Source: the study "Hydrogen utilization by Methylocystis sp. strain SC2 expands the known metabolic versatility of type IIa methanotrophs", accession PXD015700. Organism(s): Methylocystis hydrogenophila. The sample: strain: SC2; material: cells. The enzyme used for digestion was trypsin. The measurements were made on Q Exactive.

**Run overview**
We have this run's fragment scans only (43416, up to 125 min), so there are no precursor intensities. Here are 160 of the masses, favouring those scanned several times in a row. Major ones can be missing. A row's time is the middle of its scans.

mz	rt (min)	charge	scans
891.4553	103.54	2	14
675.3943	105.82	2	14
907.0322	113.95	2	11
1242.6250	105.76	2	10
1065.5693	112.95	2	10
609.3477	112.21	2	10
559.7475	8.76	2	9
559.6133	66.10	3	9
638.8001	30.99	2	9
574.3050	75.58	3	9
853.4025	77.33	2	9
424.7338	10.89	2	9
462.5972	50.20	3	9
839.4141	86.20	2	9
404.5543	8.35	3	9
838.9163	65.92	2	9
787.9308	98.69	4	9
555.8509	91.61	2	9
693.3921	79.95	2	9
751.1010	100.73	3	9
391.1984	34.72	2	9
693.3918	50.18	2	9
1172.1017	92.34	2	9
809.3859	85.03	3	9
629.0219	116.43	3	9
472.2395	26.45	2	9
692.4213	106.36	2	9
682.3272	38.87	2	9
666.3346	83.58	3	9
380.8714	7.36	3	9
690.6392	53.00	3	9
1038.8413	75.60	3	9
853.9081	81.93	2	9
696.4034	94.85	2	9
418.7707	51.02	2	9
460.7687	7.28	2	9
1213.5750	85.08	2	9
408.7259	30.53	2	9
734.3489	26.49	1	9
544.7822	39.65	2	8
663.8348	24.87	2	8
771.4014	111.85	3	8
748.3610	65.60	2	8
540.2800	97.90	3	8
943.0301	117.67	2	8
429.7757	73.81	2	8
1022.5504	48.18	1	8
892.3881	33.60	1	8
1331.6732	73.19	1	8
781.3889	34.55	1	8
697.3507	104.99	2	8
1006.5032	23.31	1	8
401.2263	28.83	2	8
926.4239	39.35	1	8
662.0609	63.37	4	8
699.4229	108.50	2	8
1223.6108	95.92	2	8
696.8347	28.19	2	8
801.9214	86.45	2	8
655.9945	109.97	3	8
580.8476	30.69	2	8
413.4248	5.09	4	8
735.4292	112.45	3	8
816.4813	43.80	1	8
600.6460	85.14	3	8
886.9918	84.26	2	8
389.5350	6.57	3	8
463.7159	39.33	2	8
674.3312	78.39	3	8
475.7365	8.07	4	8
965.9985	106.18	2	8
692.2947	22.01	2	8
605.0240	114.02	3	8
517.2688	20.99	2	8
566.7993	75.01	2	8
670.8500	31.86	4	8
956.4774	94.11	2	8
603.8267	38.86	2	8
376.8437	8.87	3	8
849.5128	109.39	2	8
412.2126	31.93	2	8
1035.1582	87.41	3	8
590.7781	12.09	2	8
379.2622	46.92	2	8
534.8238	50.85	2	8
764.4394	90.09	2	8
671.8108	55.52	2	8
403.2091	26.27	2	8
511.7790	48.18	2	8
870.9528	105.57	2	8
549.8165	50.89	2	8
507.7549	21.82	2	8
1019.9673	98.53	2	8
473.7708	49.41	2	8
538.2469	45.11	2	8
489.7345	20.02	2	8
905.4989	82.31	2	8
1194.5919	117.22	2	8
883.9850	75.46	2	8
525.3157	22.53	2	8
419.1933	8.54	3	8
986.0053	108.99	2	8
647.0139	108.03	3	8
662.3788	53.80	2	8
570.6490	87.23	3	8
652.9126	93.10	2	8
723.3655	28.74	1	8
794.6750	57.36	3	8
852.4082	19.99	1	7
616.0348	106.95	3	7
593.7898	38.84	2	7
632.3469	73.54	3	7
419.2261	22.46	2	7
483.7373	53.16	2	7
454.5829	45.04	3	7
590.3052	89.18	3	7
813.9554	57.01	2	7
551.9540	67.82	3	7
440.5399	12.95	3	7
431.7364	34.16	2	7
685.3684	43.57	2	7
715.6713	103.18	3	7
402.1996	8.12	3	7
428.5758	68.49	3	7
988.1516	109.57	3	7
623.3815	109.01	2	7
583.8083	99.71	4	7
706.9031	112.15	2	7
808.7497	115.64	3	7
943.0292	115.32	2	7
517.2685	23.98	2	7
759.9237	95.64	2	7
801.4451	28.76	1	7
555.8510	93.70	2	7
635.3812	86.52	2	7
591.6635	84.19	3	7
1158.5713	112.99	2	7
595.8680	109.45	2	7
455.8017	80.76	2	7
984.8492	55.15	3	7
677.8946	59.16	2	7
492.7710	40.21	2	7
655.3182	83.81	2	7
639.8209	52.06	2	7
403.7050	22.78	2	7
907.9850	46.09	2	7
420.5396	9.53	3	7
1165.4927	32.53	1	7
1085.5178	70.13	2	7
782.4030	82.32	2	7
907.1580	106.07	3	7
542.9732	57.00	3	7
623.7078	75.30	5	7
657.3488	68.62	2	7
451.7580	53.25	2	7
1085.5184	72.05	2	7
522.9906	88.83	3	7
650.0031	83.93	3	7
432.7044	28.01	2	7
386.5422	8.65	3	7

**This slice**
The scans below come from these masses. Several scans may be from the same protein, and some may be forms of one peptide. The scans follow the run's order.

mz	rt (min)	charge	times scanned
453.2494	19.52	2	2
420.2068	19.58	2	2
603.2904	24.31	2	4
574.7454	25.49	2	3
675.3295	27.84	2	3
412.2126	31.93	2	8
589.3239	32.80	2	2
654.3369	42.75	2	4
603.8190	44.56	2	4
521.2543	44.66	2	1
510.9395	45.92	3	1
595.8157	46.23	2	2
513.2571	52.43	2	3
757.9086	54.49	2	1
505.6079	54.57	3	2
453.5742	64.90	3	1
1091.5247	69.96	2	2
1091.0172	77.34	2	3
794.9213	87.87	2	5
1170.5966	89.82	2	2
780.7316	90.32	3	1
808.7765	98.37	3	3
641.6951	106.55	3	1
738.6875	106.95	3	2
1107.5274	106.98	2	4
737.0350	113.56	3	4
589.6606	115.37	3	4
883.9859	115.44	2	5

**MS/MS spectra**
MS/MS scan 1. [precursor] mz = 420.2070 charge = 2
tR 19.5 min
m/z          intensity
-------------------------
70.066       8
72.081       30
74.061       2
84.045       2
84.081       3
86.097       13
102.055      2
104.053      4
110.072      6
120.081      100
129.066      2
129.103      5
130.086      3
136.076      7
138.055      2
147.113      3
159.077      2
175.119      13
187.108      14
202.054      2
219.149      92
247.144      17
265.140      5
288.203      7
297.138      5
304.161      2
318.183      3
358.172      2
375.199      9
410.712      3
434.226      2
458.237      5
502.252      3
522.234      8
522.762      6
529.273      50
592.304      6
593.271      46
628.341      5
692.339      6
Fragment assignments:
y1 +R	175.119
y2 +E	304.161
y3 +A	375.199
y4 +M(+15.99)	522.234
y5 +A	593.271
y5(2+)	297.138
y6 +V	692.339
b2 +FV	247.144
b3 +A	318.183
y3-NH3	358.172
y4-CH4SO	458.237
y5-CH4SO	529.273
y5-CH4SO(2+)	265.140
y6-CH4SO	628.341
a2	219.149
Imm-V	72.081
Imm-E-H2O	84.045
Imm-E	102.055
Imm-M	104.053
Imm-F	120.081
ID: FVAM(+15.99)AER (prob. 99%)
Protein: DUF4214 domain-containing protein (EHO51_00090, A0A3G8M069, Methylocystis rosea)

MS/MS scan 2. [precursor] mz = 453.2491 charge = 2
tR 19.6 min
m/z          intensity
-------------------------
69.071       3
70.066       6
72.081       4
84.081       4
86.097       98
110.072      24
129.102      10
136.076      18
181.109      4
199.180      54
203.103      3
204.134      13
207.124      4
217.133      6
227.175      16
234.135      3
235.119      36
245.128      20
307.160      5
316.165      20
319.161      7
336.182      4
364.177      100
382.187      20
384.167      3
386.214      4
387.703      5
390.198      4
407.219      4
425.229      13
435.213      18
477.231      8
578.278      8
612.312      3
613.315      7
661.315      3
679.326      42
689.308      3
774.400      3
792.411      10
Fragment assignments:
y2 +GK	204.134
y3 +D	319.161
y4 +A	390.198
y5 +S	477.231
y6 +T	578.278
y7 +T	679.326
y8 +L	792.411
b2 +IL	227.175
y1-H2O	129.102
y7-H2O	661.315
y8-H2O	774.400
y8-H2O(2+)	387.703
a2	199.180
TT internal	203.103
Imm-K-NH3	84.081
Imm-L/I	86.097
ID: ILTTSADGK (prob. 99%)
Protein: DUF4214 domain-containing protein (EHO51_00090, A0A3G8M069, Methylocystis rosea)

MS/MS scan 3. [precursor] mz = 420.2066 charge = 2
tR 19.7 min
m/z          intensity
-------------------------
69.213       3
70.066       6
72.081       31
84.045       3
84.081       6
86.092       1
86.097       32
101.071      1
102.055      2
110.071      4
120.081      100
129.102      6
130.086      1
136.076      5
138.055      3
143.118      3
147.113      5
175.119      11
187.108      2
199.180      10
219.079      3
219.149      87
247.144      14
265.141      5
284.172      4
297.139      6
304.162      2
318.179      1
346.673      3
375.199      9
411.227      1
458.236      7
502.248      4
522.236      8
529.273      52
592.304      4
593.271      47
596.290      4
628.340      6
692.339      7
The same precursor as scan 1 and at about the same time. Recurring here: scan 1's b3, y1, y2, y3, y4, y5, y5(2+) and y6.
Fragment assignments:
y1 +R	175.119
y2 +E	304.162
y3 +A	375.199
y4 +M(+15.99)	522.236
y5 +A	593.271
y5(2+)	297.139
y6 +V	692.339
y6(2+)	346.673
b2 +FV	247.144
b3 +A	318.179
y4-CH4SO	458.236
y5-CH4SO	529.273
y5-CH4SO(2+)	265.141
y6-CH4SO	628.340
a2	219.149
AM(+15.99) internal	219.079
Imm-V	72.081
Imm-E-H2O	84.045
Imm-E	102.055
Imm-F	120.081
ID: FVAM(+15.99)AER (prob. 99%)
Protein: DUF4214 domain-containing protein (EHO51_00090, A0A3G8M069, Methylocystis rosea)

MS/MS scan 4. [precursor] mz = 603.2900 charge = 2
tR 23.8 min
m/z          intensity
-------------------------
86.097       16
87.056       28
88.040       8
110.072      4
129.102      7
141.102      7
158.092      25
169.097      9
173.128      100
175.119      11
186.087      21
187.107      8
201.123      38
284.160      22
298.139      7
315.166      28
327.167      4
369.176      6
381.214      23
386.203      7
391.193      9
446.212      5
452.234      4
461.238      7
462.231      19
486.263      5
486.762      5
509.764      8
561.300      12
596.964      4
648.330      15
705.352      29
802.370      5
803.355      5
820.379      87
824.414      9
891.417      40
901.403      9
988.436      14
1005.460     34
Fragment assignments:
y1 +R	175.119
y3 +SE	391.193
y4 +A	462.231
y5 +V	561.300
y6 +S	648.330
y7 +G	705.352
y8 +D	820.379
y9 +A	891.417
y9(2+)	446.212
y10 +N	1005.460
b2 +SL	201.123
b3 +N	315.166
b4 +A	386.203
y1-NH3	158.092
y8-H2O	802.370
y8-NH3	803.355
y10-NH3	988.436
b3-NH3	298.139
b4-NH3	369.176
a2	173.128
SV-H2O internal	169.097
NA internal	186.087
SV internal	187.107
Imm-L/I	86.097
Imm-N	87.056
Imm-D	88.040
ID: SLNADGSVASER (prob. 99%)
Protein: DUF4214 domain-containing protein (EHO51_00090, A0A3G8M069, Methylocystis rosea)

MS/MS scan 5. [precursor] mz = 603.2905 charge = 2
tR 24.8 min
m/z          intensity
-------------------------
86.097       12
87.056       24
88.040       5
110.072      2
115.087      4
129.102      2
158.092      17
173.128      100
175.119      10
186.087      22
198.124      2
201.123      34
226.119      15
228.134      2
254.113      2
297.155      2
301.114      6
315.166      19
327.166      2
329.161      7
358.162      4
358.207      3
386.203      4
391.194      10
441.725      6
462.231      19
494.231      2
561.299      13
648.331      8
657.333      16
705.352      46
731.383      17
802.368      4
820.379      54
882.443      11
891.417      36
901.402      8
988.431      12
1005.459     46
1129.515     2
Same precursor as scan 4. Shared peaks include scan 4's y3, y4, y5, y6, y7, y8, y9 and y10.
Fragment assignments:
y1 +R	175.119
y3 +SE	391.194
y4 +A	462.231
y5 +V	561.299
y6 +S	648.331
y7 +G	705.352
y8 +D	820.379
y9 +A	891.417
y10 +N	1005.459
b2 +SL	201.123
b3 +N	315.166
b4 +A	386.203
y1-NH3	158.092
y8-H2O	802.368
y10-NH3	988.431
y10-H2O(2+)	494.231
b3-H2O	297.155
a2	173.128
a4	358.207
NA internal	186.087
LN internal	228.134
NAD internal	301.114
Imm-L/I	86.097
Imm-N	87.056
Imm-D	88.040
ID: SLNADGSVASER (prob. 99%)
Protein: DUF4214 domain-containing protein (EHO51_00090, A0A3G8M069, Methylocystis rosea)

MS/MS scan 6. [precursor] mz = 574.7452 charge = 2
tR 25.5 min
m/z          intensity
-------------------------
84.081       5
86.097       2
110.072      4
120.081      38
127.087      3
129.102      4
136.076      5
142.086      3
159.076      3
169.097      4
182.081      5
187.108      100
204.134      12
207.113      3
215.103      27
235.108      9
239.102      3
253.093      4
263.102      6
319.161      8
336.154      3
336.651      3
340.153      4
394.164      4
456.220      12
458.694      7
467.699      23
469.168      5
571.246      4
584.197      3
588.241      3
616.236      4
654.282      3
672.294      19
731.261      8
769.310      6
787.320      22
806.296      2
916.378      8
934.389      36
Fragment assignments: none
ID: unidentified

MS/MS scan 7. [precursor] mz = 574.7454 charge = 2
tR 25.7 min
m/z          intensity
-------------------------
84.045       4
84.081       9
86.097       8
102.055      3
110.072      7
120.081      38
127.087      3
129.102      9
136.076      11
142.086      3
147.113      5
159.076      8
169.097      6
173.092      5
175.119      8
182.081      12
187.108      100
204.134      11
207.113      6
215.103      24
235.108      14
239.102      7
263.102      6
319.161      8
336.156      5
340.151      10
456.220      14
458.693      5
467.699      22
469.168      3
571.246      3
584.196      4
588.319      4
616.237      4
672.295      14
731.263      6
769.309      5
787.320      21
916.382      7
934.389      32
Fragment assignments: none
ID: no reliable match

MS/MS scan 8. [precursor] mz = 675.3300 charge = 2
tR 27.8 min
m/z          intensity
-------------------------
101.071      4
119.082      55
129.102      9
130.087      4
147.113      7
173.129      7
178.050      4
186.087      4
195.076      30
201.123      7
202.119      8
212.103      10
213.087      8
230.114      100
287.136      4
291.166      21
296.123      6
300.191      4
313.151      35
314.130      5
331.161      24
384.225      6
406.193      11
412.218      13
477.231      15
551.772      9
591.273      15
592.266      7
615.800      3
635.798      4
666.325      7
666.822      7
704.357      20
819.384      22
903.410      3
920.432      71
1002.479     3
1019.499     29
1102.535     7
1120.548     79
Fragment assignments:
y1 +K	147.113
y3 +GS	291.166
y4 +D	406.193
y5 +A	477.231
y6 +N	591.273
y7 +L	704.357
y8 +N(+0.98)	819.384
y9 +T	920.432
y10 +V	1019.499
y11 +T	1120.548
b2 +TQ	230.114
b3 +T	331.161
y1-H2O	129.102
y1-NH3	130.087
y6-H2O(2+)	287.136
y9-NH3	903.410
y10-NH3	1002.479
y11-H2O	1102.535
y11-H2O(2+)	551.772
y12-H2O(2+)	615.800
b2-H2O	212.103
b2-NH3	213.087
b3-H2O	313.151
b4-H2O	412.218
a2	202.119
prec-H2O(2+)	666.325
prec-NH3(2+)	666.822
TV-CO internal	173.129
NA internal	186.087
TV internal	201.123
Imm-Q	101.071
ID: TQTVTN(+0.98)LNADGSK (prob. 98%)
Protein: DUF4214 domain-containing protein (EHO51_00090, A0A3G8M069, Methylocystis rosea)

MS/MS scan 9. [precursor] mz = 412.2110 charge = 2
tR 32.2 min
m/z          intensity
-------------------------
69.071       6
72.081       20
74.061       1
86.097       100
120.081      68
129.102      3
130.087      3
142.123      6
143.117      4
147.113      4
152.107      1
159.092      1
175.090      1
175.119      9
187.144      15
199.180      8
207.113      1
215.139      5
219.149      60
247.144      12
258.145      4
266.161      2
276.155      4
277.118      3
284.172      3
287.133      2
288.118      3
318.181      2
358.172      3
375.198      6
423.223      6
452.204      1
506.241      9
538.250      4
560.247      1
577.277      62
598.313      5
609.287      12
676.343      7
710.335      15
Compared with scan 3, the neutral mass is about 15.99 Da lighter. Recurring here: scan 3's b2, b3, y1 and y3. Shifted by that mass: that scan's y4 to 506.241, y5 to 577.277, y6 to 676.343.
Fragment assignments:
y1 +R	175.119
y3 +AE	375.198
y4 +M	506.241
y5 +A	577.277
y6 +V	676.343
b2 +FV	247.144
b3 +A	318.181
y2-NH3	287.133
y3-NH3	358.172
y5-NH3	560.247
a2	219.149
Imm-V	72.081
Imm-F	120.081
ID: FVAMAER (prob. 98%)
Protein: DUF4214 domain-containing protein (EHO51_00090, A0A3G8M069, Methylocystis rosea)
Probably co-isolated: ITADFEK/2 at m/z 412.21, with y1 147.113, b2 215.139, y2 276.155, y3 423.223, y4 538.250, y5 609.287, y6 710.335

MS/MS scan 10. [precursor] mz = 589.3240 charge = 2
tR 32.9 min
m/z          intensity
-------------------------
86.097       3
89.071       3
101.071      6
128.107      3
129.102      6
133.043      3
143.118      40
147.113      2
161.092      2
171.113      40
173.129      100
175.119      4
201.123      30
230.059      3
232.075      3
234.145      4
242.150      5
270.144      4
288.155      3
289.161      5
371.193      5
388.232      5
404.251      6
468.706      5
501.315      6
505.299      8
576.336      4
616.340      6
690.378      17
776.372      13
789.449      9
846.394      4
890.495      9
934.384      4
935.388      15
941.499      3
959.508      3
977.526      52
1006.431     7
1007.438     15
Fragment assignments:
y1 +K	147.113
y2 +S	234.145
y4 +GL	404.251
y5 +T	505.299
y6 +A	576.336
y7 +N	690.378
y8 +V	789.449
y9 +T	890.495
y10 +S	977.526
b2 +TV	201.123
b3 +S	288.155
y1-H2O	129.102
y10-H2O	959.508
b3-H2O	270.144
b4-H2O	371.193
a2	173.129
GL-CO internal	143.118
GL internal	171.113
Imm-L/I	86.097
ID: TVSTVNATGLSK (prob. 99%)
Protein: DUF4214 domain-containing protein (EHO51_00090, A0A3G8M069, Methylocystis rosea)

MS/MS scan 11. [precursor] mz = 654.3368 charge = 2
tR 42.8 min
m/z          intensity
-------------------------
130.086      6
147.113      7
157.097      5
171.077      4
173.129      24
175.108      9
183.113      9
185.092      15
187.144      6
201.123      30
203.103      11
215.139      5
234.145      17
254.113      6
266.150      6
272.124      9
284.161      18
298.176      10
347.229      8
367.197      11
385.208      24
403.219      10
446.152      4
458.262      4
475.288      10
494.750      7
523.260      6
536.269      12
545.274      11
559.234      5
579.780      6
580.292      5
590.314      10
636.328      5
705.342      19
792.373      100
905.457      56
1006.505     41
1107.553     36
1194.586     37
Fragment assignments:
y1 +K	147.113
y2 +S	234.145
y3 +L	347.229
y4 +Q	475.288
y5 +D	590.314
y6 +D	705.342
y7 +S	792.373
y8 +L	905.457
y9 +T	1006.505
y10 +T	1107.553
y11 +S	1194.586
b2 +IS	201.123
b4 +TT	403.219
y1-NH3	130.086
y4-NH3	458.262
y9-H2O(2+)	494.750
y10-H2O(2+)	545.274
b2-H2O	183.113
b3-H2O	284.161
b4-H2O	385.208
a2	173.129
TT-CO internal	175.108
TT-H2O internal	185.092
TL-CO internal	187.144
TT internal	203.103
TL internal	215.139
SDDQ internal	446.152
ID: ISTTLSDDQLSK (prob. 99%)
Protein: DUF4214 domain-containing protein (EHO51_00090, A0A3G8M069, Methylocystis rosea)

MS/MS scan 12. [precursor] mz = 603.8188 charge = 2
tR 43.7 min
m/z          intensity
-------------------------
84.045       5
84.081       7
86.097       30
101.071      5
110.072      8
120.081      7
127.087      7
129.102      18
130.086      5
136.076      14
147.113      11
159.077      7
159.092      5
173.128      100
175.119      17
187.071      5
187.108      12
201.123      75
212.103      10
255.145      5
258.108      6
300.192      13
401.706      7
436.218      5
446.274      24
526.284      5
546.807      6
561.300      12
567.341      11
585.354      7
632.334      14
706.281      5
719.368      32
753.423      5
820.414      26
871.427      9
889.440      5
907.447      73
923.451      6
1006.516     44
Fragment assignments:
y1 +R	175.119
y4 +GLT	446.274
y5 +D	561.300
y6 +A	632.334
y7 +S	719.368
y8 +T	820.414
y9 +S	907.447
y10 +V	1006.516
b2 +SI	201.123
b3 +V	300.192
y8-H2O(2+)	401.706
y9-H2O	889.440
a2	173.128
SA internal	159.077
AD internal	187.071
VS internal	187.108
Imm-L/I	86.097
ID: SIVSTSADGLTR (prob. 99%)
Protein: DUF4214 domain-containing protein (EHO51_00090, A0A3G8M069, Methylocystis rosea)

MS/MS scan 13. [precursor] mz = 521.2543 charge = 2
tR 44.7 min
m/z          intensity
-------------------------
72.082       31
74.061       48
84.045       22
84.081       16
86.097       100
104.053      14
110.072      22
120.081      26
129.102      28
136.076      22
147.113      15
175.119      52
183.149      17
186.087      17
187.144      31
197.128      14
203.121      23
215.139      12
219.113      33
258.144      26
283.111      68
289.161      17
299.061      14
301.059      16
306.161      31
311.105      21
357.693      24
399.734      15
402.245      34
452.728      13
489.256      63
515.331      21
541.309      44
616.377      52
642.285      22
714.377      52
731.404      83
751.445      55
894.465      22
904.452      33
Fragment assignments:
y1 +R	175.119
y2 +N	289.161
y3 +L	402.245
y4 +L	515.331
y5 +T	616.377
y6 +D	731.404
y7 +Y	894.465
b2 +M(+15.99)Y	311.105
y6-NH3	714.377
y6-NH3(2+)	357.693
a2	283.111
prec-CH4SO(2+)	489.256
TL-CO internal	187.144
TL-H2O internal	197.128
TL internal	215.139
Imm-T	74.061
Imm-L/I	86.097
Imm-M	104.053
Imm-Y	136.076
ID: M(+15.99)YDTLLNR (prob. 99%)
Protein: DUF4214 domain-containing protein (EHO51_00090, A0A3G8M069, Methylocystis rosea)

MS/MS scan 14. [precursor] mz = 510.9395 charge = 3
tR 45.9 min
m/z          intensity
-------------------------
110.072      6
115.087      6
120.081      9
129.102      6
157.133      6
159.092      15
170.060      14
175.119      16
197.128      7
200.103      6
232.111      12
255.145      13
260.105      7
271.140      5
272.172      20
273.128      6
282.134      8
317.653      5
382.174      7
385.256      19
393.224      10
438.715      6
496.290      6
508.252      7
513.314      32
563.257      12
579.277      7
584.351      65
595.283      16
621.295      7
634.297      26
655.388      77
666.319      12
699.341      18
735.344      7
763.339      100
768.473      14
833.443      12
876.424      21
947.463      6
Fragment assignments:
y1 +R	175.119
y2 +P	272.172
y3 +L	385.256
y4 +Q	513.314
y5 +A	584.351
y6 +A	655.388
y7 +I	768.473
b5	563.257
b5(2+)	282.134
b6 +A	634.297
b6(2+)	317.653
b7 +E	763.339
b7(2+)	382.174
b8 +I	876.424
b8(2+)	438.715
b9 +A	947.463
y2-NH3	255.145
y4-NH3	496.290
b5-H2O(2+)	273.128
b7-CH4SO	699.341
a7	735.344
AQ internal	200.103
AAQ internal	271.140
ID: RTM(+15.99)TGAEIAAQLPR (prob. 99%)
Protein: DUF4214 domain-containing protein (EHO51_00090, A0A3G8M069, Methylocystis rosea)

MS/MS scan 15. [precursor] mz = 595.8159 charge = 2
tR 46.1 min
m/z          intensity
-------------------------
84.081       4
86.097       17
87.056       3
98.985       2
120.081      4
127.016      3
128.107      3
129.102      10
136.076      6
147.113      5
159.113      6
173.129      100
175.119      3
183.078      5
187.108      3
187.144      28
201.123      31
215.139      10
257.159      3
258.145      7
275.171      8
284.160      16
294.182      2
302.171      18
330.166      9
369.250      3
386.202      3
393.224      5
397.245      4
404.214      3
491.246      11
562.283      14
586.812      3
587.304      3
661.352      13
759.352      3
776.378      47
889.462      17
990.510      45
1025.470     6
Fragment assignments:
y1 +K	147.113
y2 +Q	275.171
y3 +E	404.214
y4 +S	491.246
y5 +A	562.283
y6 +V	661.352
y7 +D	776.378
y8 +I	889.462
y9 +T	990.510
b2 +SI	201.123
b3 +T	302.171
y1-H2O	129.102
y2-H2O	257.159
y2-NH3	258.145
y3-H2O	386.202
y7-NH3	759.352
b3-H2O	284.160
b4-H2O	397.245
a2	173.129
prec-H2O(2+)	586.812
prec-NH3(2+)	587.304
IT-CO internal	187.144
IT internal	215.139
TID internal	330.166
Imm-K-NH3	84.081
Imm-L/I	86.097
ID: SITIDVASEQK (prob. 99%)
Protein: DUF4214 domain-containing protein (EHO51_00090, A0A3G8M069, Methylocystis rosea)

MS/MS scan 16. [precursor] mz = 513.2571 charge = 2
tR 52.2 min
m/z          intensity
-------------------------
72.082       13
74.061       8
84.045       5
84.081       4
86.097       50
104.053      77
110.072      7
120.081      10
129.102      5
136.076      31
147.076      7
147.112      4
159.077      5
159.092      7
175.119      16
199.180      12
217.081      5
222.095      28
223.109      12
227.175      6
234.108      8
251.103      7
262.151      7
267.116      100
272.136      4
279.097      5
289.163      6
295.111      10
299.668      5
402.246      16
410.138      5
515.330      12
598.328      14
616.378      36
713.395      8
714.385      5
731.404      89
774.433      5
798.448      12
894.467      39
Against scan 13, the neutral mass is about 15.99 Da lighter. Shared peaks include that scan's y1, y2, y3, y4, y5, y6 and y7. Shifted by that mass: scan 13's b2 to 295.111.
Fragment assignments:
y1 +R	175.119
y2 +N	289.163
y3 +L	402.246
y4 +L	515.330
y5 +T	616.378
y6 +D	731.404
y7 +Y	894.467
b2 +MY	295.111
b3 +D	410.138
y2-NH3	272.136
y6-H2O	713.395
y6-NH3	714.385
a2	267.116
LL-CO internal	199.180
DT internal	217.081
LL internal	227.175
YD-CO internal	251.103
YD internal	279.097
Imm-T	74.061
Imm-L/I	86.097
Imm-M	104.053
Imm-Y	136.076
ID: MYDTLLNR (prob. 99%)
Protein: DUF4214 domain-containing protein (EHO51_00090, A0A3G8M069, Methylocystis rosea)

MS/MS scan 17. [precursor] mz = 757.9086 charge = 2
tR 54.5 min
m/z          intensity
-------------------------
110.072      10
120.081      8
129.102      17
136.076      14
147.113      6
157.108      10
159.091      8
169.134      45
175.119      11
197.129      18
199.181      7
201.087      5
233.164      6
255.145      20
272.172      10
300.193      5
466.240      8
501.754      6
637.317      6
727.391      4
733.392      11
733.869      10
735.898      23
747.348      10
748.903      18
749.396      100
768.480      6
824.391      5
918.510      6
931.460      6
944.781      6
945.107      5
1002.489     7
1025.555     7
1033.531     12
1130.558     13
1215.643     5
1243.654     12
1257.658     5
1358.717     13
Relative to scan 14, this peptide measures about 15.99 Da lighter. Recurring here: scan 14's y1, y2 and y7. Moved by the same mass: that scan's b7 to 747.348, b9 to 931.460.
Fragment assignments:
y1 +R	175.119
y2 +P	272.172
y7	768.480
y10 +GAE	1025.555
y12 +MT	1257.658
y13 +T	1358.717
b7	747.348
b9 +IA	931.460
b9(2+)	466.240
b10 +A	1002.489
b10(2+)	501.754
b11 +Q	1130.558
b12 +L	1243.654
y1-H2O	157.108
y2-NH3	255.145
prec-H2O(2+)	748.903
prec-NH3(2+)	749.396
AE internal	201.087
ID: RTMTGAEIAAQLPR (prob. 99%)
Protein: DUF4214 domain-containing protein (EHO51_00090, A0A3G8M069, Methylocystis rosea)

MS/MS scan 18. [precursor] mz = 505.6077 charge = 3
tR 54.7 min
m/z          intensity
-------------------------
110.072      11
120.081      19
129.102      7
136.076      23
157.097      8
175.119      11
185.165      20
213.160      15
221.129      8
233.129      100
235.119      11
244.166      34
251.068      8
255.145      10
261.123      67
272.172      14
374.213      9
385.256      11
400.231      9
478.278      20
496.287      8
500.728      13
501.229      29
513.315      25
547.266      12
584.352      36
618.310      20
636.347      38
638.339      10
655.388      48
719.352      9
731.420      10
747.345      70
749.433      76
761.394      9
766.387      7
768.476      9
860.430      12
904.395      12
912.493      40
Same neutral mass as scan 17, at another charge and at about the same time. Shared peaks include that scan's b7, y1, y2 and y7.
Fragment assignments:
y1 +R	175.119
y2 +P	272.172
y3 +L	385.256
y4 +Q	513.315
y5 +A	584.352
y6 +A	655.388
y7 +I	768.476
b5	547.266
b7 +AE	747.345
b8 +I	860.430
y2-NH3	255.145
y4-NH3	496.287
a7	719.352
ID: RTMTGAEIAAQLPR (prob. 99%)
Protein: DUF4214 domain-containing protein (EHO51_00090, A0A3G8M069, Methylocystis rosea)

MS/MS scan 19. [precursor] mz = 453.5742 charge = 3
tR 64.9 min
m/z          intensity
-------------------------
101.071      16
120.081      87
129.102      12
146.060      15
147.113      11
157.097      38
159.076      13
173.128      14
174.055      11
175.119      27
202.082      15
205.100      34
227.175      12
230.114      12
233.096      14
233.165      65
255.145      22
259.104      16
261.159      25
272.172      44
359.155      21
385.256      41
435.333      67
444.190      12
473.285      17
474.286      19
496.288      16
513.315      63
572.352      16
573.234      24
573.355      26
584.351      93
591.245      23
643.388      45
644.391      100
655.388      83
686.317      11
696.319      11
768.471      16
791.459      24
Against scan 18, this peptide measures about 156.10 Da lighter. The peaks in common include scan 18's y1, y2, y3, y4, y5, y6 and y7. Moved by the same mass: scan 18's b7 to 591.245 (b6 here).
Fragment assignments:
y1 +R	175.119
y2 +P	272.172
y3 +L	385.256
y4 +Q	513.315
y5 +A	584.351
y6 +A	655.388
y7 +I	768.471
b2 +TM	233.096
b6	591.245
y2-NH3	255.145
y4-NH3	496.288
b5-H2O	444.190
b6-H2O	573.234
b7-H2O	686.317
a2	205.100
TG internal	159.076
TGA internal	230.114
TGAE internal	359.155
Imm-Q	101.071
ID: TMTGAEIAAQLPR (prob. 99%)
Protein: DUF4214 domain-containing protein (EHO51_00090, A0A3G8M069, Methylocystis rosea)

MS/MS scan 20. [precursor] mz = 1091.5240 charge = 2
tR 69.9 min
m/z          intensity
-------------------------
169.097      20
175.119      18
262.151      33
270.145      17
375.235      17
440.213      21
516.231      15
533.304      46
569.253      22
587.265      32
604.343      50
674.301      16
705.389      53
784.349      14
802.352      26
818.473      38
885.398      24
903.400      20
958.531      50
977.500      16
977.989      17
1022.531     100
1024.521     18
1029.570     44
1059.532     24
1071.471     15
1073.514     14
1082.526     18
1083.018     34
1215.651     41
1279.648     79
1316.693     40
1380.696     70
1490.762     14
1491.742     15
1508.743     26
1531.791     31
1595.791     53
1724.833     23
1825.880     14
Fragment assignments:
y1 +R	175.119
y2 +S	262.151
y3 +I	375.235
y5 +GT	533.304
y6 +A	604.343
y7 +T	705.389
y8 +L	818.473
y10 +GM(+15.99)	1022.531
y12 +WA	1279.648
y13 +T	1380.696
y14 +Q	1508.743
y15 +S	1595.791
y16 +E	1724.833
y17 +T	1825.880
b2 +AP	169.097
b3 +T	270.145
b6 +STE	587.265
b7 +S	674.301
b8 +Q	802.352
b9 +T	903.400
y10-CH4SO	958.531
y11-CH4SO	1029.570
y12-CH4SO	1215.651
y13-CH4SO	1316.693
y14-NH3	1491.742
y15-CH4SO	1531.791
b5-H2O	440.213
b6-H2O	569.253
b8-H2O	784.349
b9-H2O	885.398
b10-H2O	1071.471
prec-CH4SO(2+)	1059.532
prec-H2O(2+)	1082.526
prec-NH3(2+)	1083.018
PTSTE internal	516.231
ID: APTSTESQTWAGM(+15.99)LTAGTISR (prob. 99%)
Protein: DUF4214 domain-containing protein (EHO51_00090, A0A3G8M069, Methylocystis rosea)

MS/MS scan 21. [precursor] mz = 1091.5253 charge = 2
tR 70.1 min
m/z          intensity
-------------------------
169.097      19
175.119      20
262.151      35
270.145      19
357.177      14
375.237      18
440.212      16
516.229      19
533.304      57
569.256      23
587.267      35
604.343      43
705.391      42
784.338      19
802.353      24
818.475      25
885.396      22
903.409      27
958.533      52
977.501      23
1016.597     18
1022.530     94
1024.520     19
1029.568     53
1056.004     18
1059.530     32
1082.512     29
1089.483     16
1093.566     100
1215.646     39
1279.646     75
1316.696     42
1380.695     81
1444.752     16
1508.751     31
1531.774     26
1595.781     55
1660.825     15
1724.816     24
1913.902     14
The same precursor as scan 20 and at about the same time. Recurring here: scan 20's y7, y8, y10, y12, y13, y14, y15 and y16.
Fragment assignments:
y1 +R	175.119
y2 +S	262.151
y3 +I	375.237
y5 +GT	533.304
y6 +A	604.343
y7 +T	705.391
y8 +L	818.475
y10 +GM(+15.99)	1022.530
y11 +A	1093.566
y12 +W	1279.646
y13 +T	1380.695
y14 +Q	1508.751
y15 +S	1595.781
y16 +E	1724.816
y20(2+)	1056.004
b2 +AP	169.097
b3 +T	270.145
b4 +S	357.177
b6 +TE	587.267
b8 +SQ	802.353
b9 +T	903.409
b10 +W	1089.483
y10-CH4SO	958.533
y11-CH4SO	1029.568
y12-CH4SO	1215.646
y13-CH4SO	1316.696
y14-CH4SO	1444.752
y16-CH4SO	1660.825
b5-H2O	440.212
b6-H2O	569.256
b9-H2O	885.396
prec-CH4SO(2+)	1059.530
prec-H2O(2+)	1082.512
PTSTE internal	516.229
ID: APTSTESQTWAGM(+15.99)LTAGTISR (prob. 99%)
Protein: DUF4214 domain-containing protein (EHO51_00090, A0A3G8M069, Methylocystis rosea)

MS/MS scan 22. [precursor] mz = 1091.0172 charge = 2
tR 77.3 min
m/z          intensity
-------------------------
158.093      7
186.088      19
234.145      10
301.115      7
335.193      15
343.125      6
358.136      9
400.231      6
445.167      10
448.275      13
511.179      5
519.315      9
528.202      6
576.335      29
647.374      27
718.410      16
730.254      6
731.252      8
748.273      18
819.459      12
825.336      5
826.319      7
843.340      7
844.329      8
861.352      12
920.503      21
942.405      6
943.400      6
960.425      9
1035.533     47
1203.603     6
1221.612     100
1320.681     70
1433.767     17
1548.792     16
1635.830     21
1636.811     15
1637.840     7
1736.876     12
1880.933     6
Fragment assignments:
y2 +SK	234.145
y3 +T	335.193
y4 +L	448.275
y5 +A	519.315
y6 +G	576.335
y7 +A	647.374
y8 +A	718.410
y9 +T	819.459
y10 +T	920.503
y11 +D	1035.533
y12 +W	1221.612
y13 +V	1320.681
y14 +I	1433.767
y15 +D	1548.792
y16 +S	1635.830
y17 +T	1736.876
y19 +GS	1880.933
b2 +NA	186.088
b3 +D	301.115
b4 +G	358.136
b5 +S	445.167
b8 +TSD	748.273
b9 +I	861.352
b10 +V	960.425
y12-H2O	1203.603
b6-H2O	528.202
b8-NH3	731.252
b9-H2O	843.340
b9-NH3	844.329
b10-NH3	943.400
a2	158.093
ID: NADGSTSDIVWDTTAAGALTSK (prob. 99%)
Protein: DUF4214 domain-containing protein (EHO51_00090, A0A3G8M069, Methylocystis rosea)

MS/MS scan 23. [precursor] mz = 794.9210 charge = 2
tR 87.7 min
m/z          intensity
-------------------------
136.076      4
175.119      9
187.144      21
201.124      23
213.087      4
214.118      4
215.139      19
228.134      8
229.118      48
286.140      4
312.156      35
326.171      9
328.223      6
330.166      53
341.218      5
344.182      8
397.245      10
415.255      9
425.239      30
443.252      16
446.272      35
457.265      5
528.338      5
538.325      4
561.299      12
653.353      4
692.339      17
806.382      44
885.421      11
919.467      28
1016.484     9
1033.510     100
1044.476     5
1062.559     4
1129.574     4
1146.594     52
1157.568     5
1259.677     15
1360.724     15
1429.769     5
Fragment assignments:
y1 +R	175.119
y4 +GTL	446.272
y5 +D	561.299
y6 +M	692.339
y7 +N	806.382
y8 +L	919.467
y9 +N	1033.510
y10 +I	1146.594
y11 +L	1259.677
y12 +T	1360.724
b2 +VE	229.118
b3 +T	330.166
b4 +L	443.252
y9-NH3	1016.484
y10-NH3	1129.574
b3-H2O	312.156
b4-H2O	425.239
b5-H2O	538.325
b6-NH3	653.353
a2	201.124
a4	415.255
TL-CO internal	187.144
TL internal	215.139
IN internal	228.134
ETL-H2O internal	326.171
TLI internal	328.223
LIN internal	341.218
ETL internal	344.182
ETLI internal	457.265
ID: VETLINLNMDGTLR (prob. 99%)
Protein: DUF4214 domain-containing protein (EHO51_00090, A0A3G8M069, Methylocystis rosea)

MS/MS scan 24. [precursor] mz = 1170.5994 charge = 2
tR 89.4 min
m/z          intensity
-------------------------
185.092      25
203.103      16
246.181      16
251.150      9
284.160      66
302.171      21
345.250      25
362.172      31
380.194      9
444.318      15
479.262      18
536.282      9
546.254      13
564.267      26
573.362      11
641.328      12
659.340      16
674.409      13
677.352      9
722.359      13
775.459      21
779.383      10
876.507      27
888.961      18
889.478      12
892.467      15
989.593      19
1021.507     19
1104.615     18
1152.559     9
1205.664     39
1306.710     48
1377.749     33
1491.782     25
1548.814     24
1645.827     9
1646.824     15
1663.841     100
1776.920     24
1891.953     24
Fragment assignments:
y2 +VK	246.181
y3 +V	345.250
y4 +V	444.318
y5 +E	573.362
y6 +T	674.409
y7 +T	775.459
y8 +T	876.507
y9 +L	989.593
y10 +D	1104.615
y11 +T	1205.664
y12 +T	1306.710
y13 +A	1377.749
y14 +N	1491.782
y15 +G	1548.814
y16 +D	1663.841
y17 +L	1776.920
y17(2+)	888.961
y18 +D	1891.953
b2 +TT	203.103
b3 +V	302.171
b5 +FD	564.267
b6 +L	677.352
y16-H2O	1645.827
y16-NH3	1646.824
b2-H2O	185.092
b3-H2O	284.160
b5-H2O	546.254
b6-H2O	659.340
VFD internal	362.172
ID: TTVFDLDGNATTDLTTTEVVVK (prob. 90%)
Protein: DUF4214 domain-containing protein (EHO51_00090, A0A3G8M069, Methylocystis rosea)

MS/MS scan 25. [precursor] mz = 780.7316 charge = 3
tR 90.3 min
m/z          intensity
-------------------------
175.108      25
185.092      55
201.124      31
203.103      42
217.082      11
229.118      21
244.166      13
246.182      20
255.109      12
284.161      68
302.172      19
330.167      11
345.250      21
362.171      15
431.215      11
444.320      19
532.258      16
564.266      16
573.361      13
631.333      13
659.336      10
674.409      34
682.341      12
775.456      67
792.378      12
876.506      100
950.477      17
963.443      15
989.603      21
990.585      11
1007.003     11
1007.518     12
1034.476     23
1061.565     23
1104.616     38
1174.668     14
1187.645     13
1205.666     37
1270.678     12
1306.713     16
The same neutral mass as scan 24, in a different charge state. Recurring here: that scan's y4, y5, y6, y7, y8, y10, y11 and y12.
Fragment assignments:
y2 +VK	246.182
y3 +V	345.250
y4 +V	444.320
y5 +E	573.361
y6 +T	674.409
y7 +T	775.456
y8 +T	876.506
y10 +DL	1104.616
y11 +T	1205.666
y12 +T	1306.713
b2 +TT	203.103
b3 +V	302.172
b5 +FD	564.266
b7 +LD	792.378
b9 +GN	963.443
b10 +A	1034.476
y11-H2O	1187.645
b2-H2O	185.092
b3-H2O	284.161
b6-H2O	659.336
a2	175.108
TV internal	201.124
TD internal	217.082
DL internal	229.118
TDL internal	330.167
VFD internal	362.171
TTDL internal	431.215
ID: TTVFDLDGNATTDLTTTEVVVK (prob. 99%)
Protein: DUF4214 domain-containing protein (EHO51_00090, A0A3G8M069, Methylocystis rosea)

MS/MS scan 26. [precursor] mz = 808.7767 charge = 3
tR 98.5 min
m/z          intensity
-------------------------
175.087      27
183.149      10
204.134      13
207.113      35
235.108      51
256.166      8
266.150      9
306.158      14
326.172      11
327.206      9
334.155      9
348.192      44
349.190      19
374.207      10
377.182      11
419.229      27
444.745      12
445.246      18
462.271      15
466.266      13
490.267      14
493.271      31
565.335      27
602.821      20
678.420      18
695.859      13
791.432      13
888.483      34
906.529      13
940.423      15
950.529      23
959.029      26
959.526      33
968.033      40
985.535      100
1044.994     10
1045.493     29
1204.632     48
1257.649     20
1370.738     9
Fragment assignments: none
ID: no confident match

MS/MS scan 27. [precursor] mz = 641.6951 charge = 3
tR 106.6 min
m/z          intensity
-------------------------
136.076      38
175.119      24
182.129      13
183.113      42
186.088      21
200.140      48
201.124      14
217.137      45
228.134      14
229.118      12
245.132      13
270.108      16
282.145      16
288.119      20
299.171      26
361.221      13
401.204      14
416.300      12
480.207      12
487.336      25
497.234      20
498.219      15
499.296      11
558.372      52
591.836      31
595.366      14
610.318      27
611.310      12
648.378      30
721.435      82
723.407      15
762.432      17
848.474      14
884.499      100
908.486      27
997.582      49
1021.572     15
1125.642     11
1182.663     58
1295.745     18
Fragment assignments:
y1 +R	175.119
y3 +LK	416.300
y4 +A	487.336
y5 +A	558.372
y6 +Y	721.435
y6(2+)	361.221
y7 +Y	884.499
y8 +L	997.582
y8(2+)	499.296
y9 +Q	1125.642
y10 +G	1182.663
y10(2+)	591.836
y11 +L	1295.745
y11(2+)	648.378
y13(2+) +DI	762.432
y15(2+) +AT	848.474
b2 +QV	228.134
b3 +A	299.171
b3-NH3	282.145
b5-H2O	497.234
b5-NH3	498.219
b6-H2O	610.318
b6-NH3	611.310
b7-H2O	723.407
b9-H2O	908.486
b10-H2O	1021.572
a2	200.140
GQ internal	186.088
DI-CO internal	201.124
DI internal	229.118
ATD-H2O internal	270.108
ATD internal	288.119
ATDI internal	401.204
Imm-Y	136.076
ID: QVATDILGQLYYAALKR (prob. 99%)
Protein: DUF4214 domain-containing protein (EHO51_00090, A0A3G8M069, Methylocystis rosea)

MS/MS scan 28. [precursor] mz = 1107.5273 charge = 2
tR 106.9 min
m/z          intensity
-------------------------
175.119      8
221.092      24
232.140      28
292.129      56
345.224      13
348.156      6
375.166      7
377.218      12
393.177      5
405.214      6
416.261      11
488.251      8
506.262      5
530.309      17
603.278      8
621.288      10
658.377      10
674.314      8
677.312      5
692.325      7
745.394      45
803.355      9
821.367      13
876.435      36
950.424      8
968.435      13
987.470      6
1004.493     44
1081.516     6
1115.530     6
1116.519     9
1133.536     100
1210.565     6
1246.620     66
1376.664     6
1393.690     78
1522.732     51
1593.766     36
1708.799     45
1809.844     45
Fragment assignments:
y1 +R	175.119
y2 +G	232.140
y3 +L	345.224
y4 +A	416.261
y5 +N	530.309
y7 +SQ	745.394
y8 +M	876.435
y9 +Q	1004.493
y10 +E	1133.536
y11 +I	1246.620
y12 +F	1393.690
y13 +E	1522.732
y14 +A	1593.766
y15 +D	1708.799
y16 +T	1809.844
b2 +YG	221.092
b3 +A	292.129
b4 +L	405.214
b5 +T	506.262
b6 +D	621.288
b7 +A	692.325
b8 +E	821.367
b9 +F	968.435
b10 +I	1081.516
b11 +E	1210.565
y9-NH3	987.470
y10-H2O	1115.530
y10-NH3	1116.519
y12-NH3	1376.664
b5-H2O	488.251
b6-H2O	603.278
b7-H2O	674.314
b8-H2O	803.355
b9-H2O	950.424
a4	377.218
AEF internal	348.156
ID: YGALTDAEFIEQMSQNALGR (prob. 99%)
Protein: DUF4214 domain-containing protein (EHO51_00090, A0A3G8M069, Methylocystis rosea)

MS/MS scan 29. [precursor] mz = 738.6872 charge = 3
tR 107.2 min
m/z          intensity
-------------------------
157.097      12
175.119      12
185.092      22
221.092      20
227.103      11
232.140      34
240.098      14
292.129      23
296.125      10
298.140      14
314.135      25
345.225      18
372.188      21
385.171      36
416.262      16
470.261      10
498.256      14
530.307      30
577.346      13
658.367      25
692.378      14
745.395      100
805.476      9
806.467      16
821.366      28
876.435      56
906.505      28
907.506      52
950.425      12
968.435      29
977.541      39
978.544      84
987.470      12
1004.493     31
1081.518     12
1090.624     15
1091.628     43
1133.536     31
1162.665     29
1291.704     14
The same neutral mass as scan 28, in a different charge state and at about the same time. Shared peaks include that scan's y2, y3, y4, y5, y7, y8, y9 and y10.
Fragment assignments:
y1 +R	175.119
y2 +G	232.140
y3 +L	345.225
y4 +A	416.262
y5 +N	530.307
y6 +Q	658.367
y7 +S	745.395
y8 +M	876.435
y9 +Q	1004.493
y10 +E	1133.536
b2 +YG	221.092
b3 +A	292.129
b8	821.366
b9 +F	968.435
b10 +I	1081.518
y9-NH3	987.470
b9-H2O	950.425
ID: YGALTDAEFIEQMSQNALGR (prob. 99%)
Protein: DUF4214 domain-containing protein (EHO51_00090, A0A3G8M069, Methylocystis rosea)

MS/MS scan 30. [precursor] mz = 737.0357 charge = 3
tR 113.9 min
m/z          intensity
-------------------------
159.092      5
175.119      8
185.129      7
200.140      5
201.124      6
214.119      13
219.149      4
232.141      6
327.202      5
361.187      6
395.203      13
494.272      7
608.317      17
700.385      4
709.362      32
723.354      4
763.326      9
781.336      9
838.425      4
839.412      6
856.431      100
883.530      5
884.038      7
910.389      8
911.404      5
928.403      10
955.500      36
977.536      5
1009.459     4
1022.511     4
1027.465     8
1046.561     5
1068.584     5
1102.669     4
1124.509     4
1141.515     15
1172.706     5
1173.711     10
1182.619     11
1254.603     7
Fragment assignments:
y1 +R	175.119
y2 +G	232.141
y3 +Y	395.203
y4 +V	494.272
y5 +N	608.317
y6 +T	709.362
y7 +F	856.431
y8 +V	955.500
y9 +L	1068.584
y10 +N	1182.619
b8	781.336
b9 +F	928.403
b10 +V	1027.465
b11 +N	1141.515
b12 +L	1254.603
y7-H2O	838.425
y7-NH3	839.412
b8-H2O	763.326
b9-H2O	910.389
b10-H2O	1009.459
VN internal	214.119
VNL internal	327.202
FVN internal	361.187
ID: YGTTTDAAFVNLVFTNVYGR (prob. 99%)
Protein: DUF4214 domain-containing protein (EHO51_00090, A0A3G8M069, Methylocystis rosea)

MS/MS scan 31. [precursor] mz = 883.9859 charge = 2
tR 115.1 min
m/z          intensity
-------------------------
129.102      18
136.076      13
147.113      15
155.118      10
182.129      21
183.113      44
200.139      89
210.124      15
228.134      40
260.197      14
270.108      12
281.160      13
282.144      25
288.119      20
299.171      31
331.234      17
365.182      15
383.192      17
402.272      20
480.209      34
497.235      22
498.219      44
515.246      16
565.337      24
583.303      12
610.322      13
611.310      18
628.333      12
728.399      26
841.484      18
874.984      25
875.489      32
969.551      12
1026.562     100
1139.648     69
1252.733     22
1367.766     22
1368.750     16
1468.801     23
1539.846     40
Compared with scan 27, this peptide measures about 156.11 Da lighter. Recurring here: scan 27's b2 and b3. Moved by the same mass: scan 27's y3 to 260.197 (y2 here), y4 to 331.234 (y3 here), y5 to 402.272 (y4 here), y6 to 565.337 (y5 here), y7 to 728.399 (y6 here).
Fragment assignments:
y1 +K	147.113
y2 +L	260.197
y3 +A	331.234
y4 +A	402.272
y5 +Y	565.337
y6 +Y	728.399
y7 +L	841.484
y8 +Q	969.551
y9 +G	1026.562
y10 +L	1139.648
y11 +I	1252.733
y12 +D	1367.766
y13 +T	1468.801
y14 +A	1539.846
b2 +QV	228.134
b3 +A	299.171
b5 +TD	515.246
b6 +I	628.333
y1-H2O	129.102
b2-H2O	210.124
b3-H2O	281.160
b3-NH3	282.144
b4-NH3	383.192
b5-H2O	497.235
b5-NH3	498.219
b6-H2O	610.322
b6-NH3	611.310
a2	200.139
prec-H2O(2+)	874.984
ATD-H2O internal	270.108
ATD internal	288.119
Imm-Y	136.076
prec-H2O(2+) M+1	875.489
ID: QVATDILGQLYYAALK (prob. 99%)
Protein: DUF4214 domain-containing protein (EHO51_00090, A0A3G8M069, Methylocystis rosea)

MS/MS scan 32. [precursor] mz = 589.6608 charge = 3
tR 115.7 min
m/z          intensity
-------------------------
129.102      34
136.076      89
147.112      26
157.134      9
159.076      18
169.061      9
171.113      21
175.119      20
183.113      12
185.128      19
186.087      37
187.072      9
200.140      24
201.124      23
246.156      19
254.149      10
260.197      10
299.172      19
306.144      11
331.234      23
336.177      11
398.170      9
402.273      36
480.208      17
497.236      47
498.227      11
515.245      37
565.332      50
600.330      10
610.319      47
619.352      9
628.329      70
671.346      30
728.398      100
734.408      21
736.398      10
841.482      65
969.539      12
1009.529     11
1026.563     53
Same neutral mass as scan 31, at another charge. Shared peaks include scan 31's y2, y3, y4, y5, y6, y7, y8 and y9.
Fragment assignments:
y1 +K	147.112
y2 +L	260.197
y3 +A	331.234
y4 +A	402.273
y5 +Y	565.332
y6 +Y	728.398
y7 +L	841.482
y8 +Q	969.539
y9 +G	1026.563
b3 +QVA	299.172
b5 +TD	515.245
b6 +I	628.329
y1-H2O	129.102
y9-NH3	1009.529
b5-H2O	497.236
b6-H2O	610.319
a2	200.140
a6	600.330
AL-CO internal	157.134
VA internal	171.113
AL internal	185.128
GQ internal	186.087
YAA internal	306.144
YYA internal	398.170
Imm-Y	136.076
ID: QVATDILGQLYYAALK (prob. 99%)
Protein: DUF4214 domain-containing protein (EHO51_00090, A0A3G8M069, Methylocystis rosea)

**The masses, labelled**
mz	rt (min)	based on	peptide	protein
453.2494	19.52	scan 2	ILTTSADGK	DUF4214 domain-containing protein (A0A3G8M069)
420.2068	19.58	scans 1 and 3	FVAM(+15.99)AER	DUF4214 domain-containing protein (A0A3G8M069)
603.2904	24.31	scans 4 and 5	SLNADGSVASER	DUF4214 domain-containing protein (A0A3G8M069)
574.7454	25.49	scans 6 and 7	no label	-
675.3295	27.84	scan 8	TQTVTN(+0.98)LNADGSK	DUF4214 domain-containing protein (A0A3G8M069)
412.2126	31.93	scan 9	FVAMAER	DUF4214 domain-containing protein (A0A3G8M069)
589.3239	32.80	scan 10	TVSTVNATGLSK	DUF4214 domain-containing protein (A0A3G8M069)
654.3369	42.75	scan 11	ISTTLSDDQLSK	DUF4214 domain-containing protein (A0A3G8M069)
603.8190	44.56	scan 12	SIVSTSADGLTR	DUF4214 domain-containing protein (A0A3G8M069)
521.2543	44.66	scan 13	M(+15.99)YDTLLNR	DUF4214 domain-containing protein (A0A3G8M069)
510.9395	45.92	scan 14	RTM(+15.99)TGAEIAAQLPR	DUF4214 domain-containing protein (A0A3G8M069)
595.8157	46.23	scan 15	SITIDVASEQK	DUF4214 domain-containing protein (A0A3G8M069)
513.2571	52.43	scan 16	MYDTLLNR	DUF4214 domain-containing protein (A0A3G8M069)
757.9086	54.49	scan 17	RTMTGAEIAAQLPR	DUF4214 domain-containing protein (A0A3G8M069)
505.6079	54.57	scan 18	RTMTGAEIAAQLPR	DUF4214 domain-containing protein (A0A3G8M069)
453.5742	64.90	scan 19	TMTGAEIAAQLPR	DUF4214 domain-containing protein (A0A3G8M069)
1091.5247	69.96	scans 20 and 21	APTSTESQTWAGM(+15.99)LTAGTISR	DUF4214 domain-containing protein (A0A3G8M069)
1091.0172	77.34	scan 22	NADGSTSDIVWDTTAAGALTSK	DUF4214 domain-containing protein (A0A3G8M069)
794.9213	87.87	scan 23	VETLINLNMDGTLR	DUF4214 domain-containing protein (A0A3G8M069)
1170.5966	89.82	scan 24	TTVFDLDGNATTDLTTTEVVVK	DUF4214 domain-containing protein (A0A3G8M069)
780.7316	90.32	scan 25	TTVFDLDGNATTDLTTTEVVVK	DUF4214 domain-containing protein (A0A3G8M069)
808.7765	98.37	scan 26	no label	-
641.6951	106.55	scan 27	QVATDILGQLYYAALKR	DUF4214 domain-containing protein (A0A3G8M069)
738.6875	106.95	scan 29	YGALTDAEFIEQMSQNALGR	DUF4214 domain-containing protein (A0A3G8M069)
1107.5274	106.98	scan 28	YGALTDAEFIEQMSQNALGR	DUF4214 domain-containing protein (A0A3G8M069)
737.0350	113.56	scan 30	YGTTTDAAFVNLVFTNVYGR	DUF4214 domain-containing protein (A0A3G8M069)
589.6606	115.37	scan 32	QVATDILGQLYYAALK	DUF4214 domain-containing protein (A0A3G8M069)
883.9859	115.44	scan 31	QVATDILGQLYYAALK	DUF4214 domain-containing protein (A0A3G8M069)

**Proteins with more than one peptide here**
- Scans 1, 2, 3, 4, 5, 8, 9, 10, 11, 12, 13, 14, 15, 16, 17, 18, 19, 20, 21, 22, 23, 24, 25, 27, 28, 29, 30, 31 and 32: 19 peptides of DUF4214 domain-containing protein (EHO51_00090, A0A3G8M069, Methylocystis rosea). These scans cover residues 600-620, 789-810, 873-885, 943-954, 1109-1120, 1651-1664, 1699-1732, 2012-2037, 2098-2117, 2180-2209 and 2234-2274 of its 2553 residues.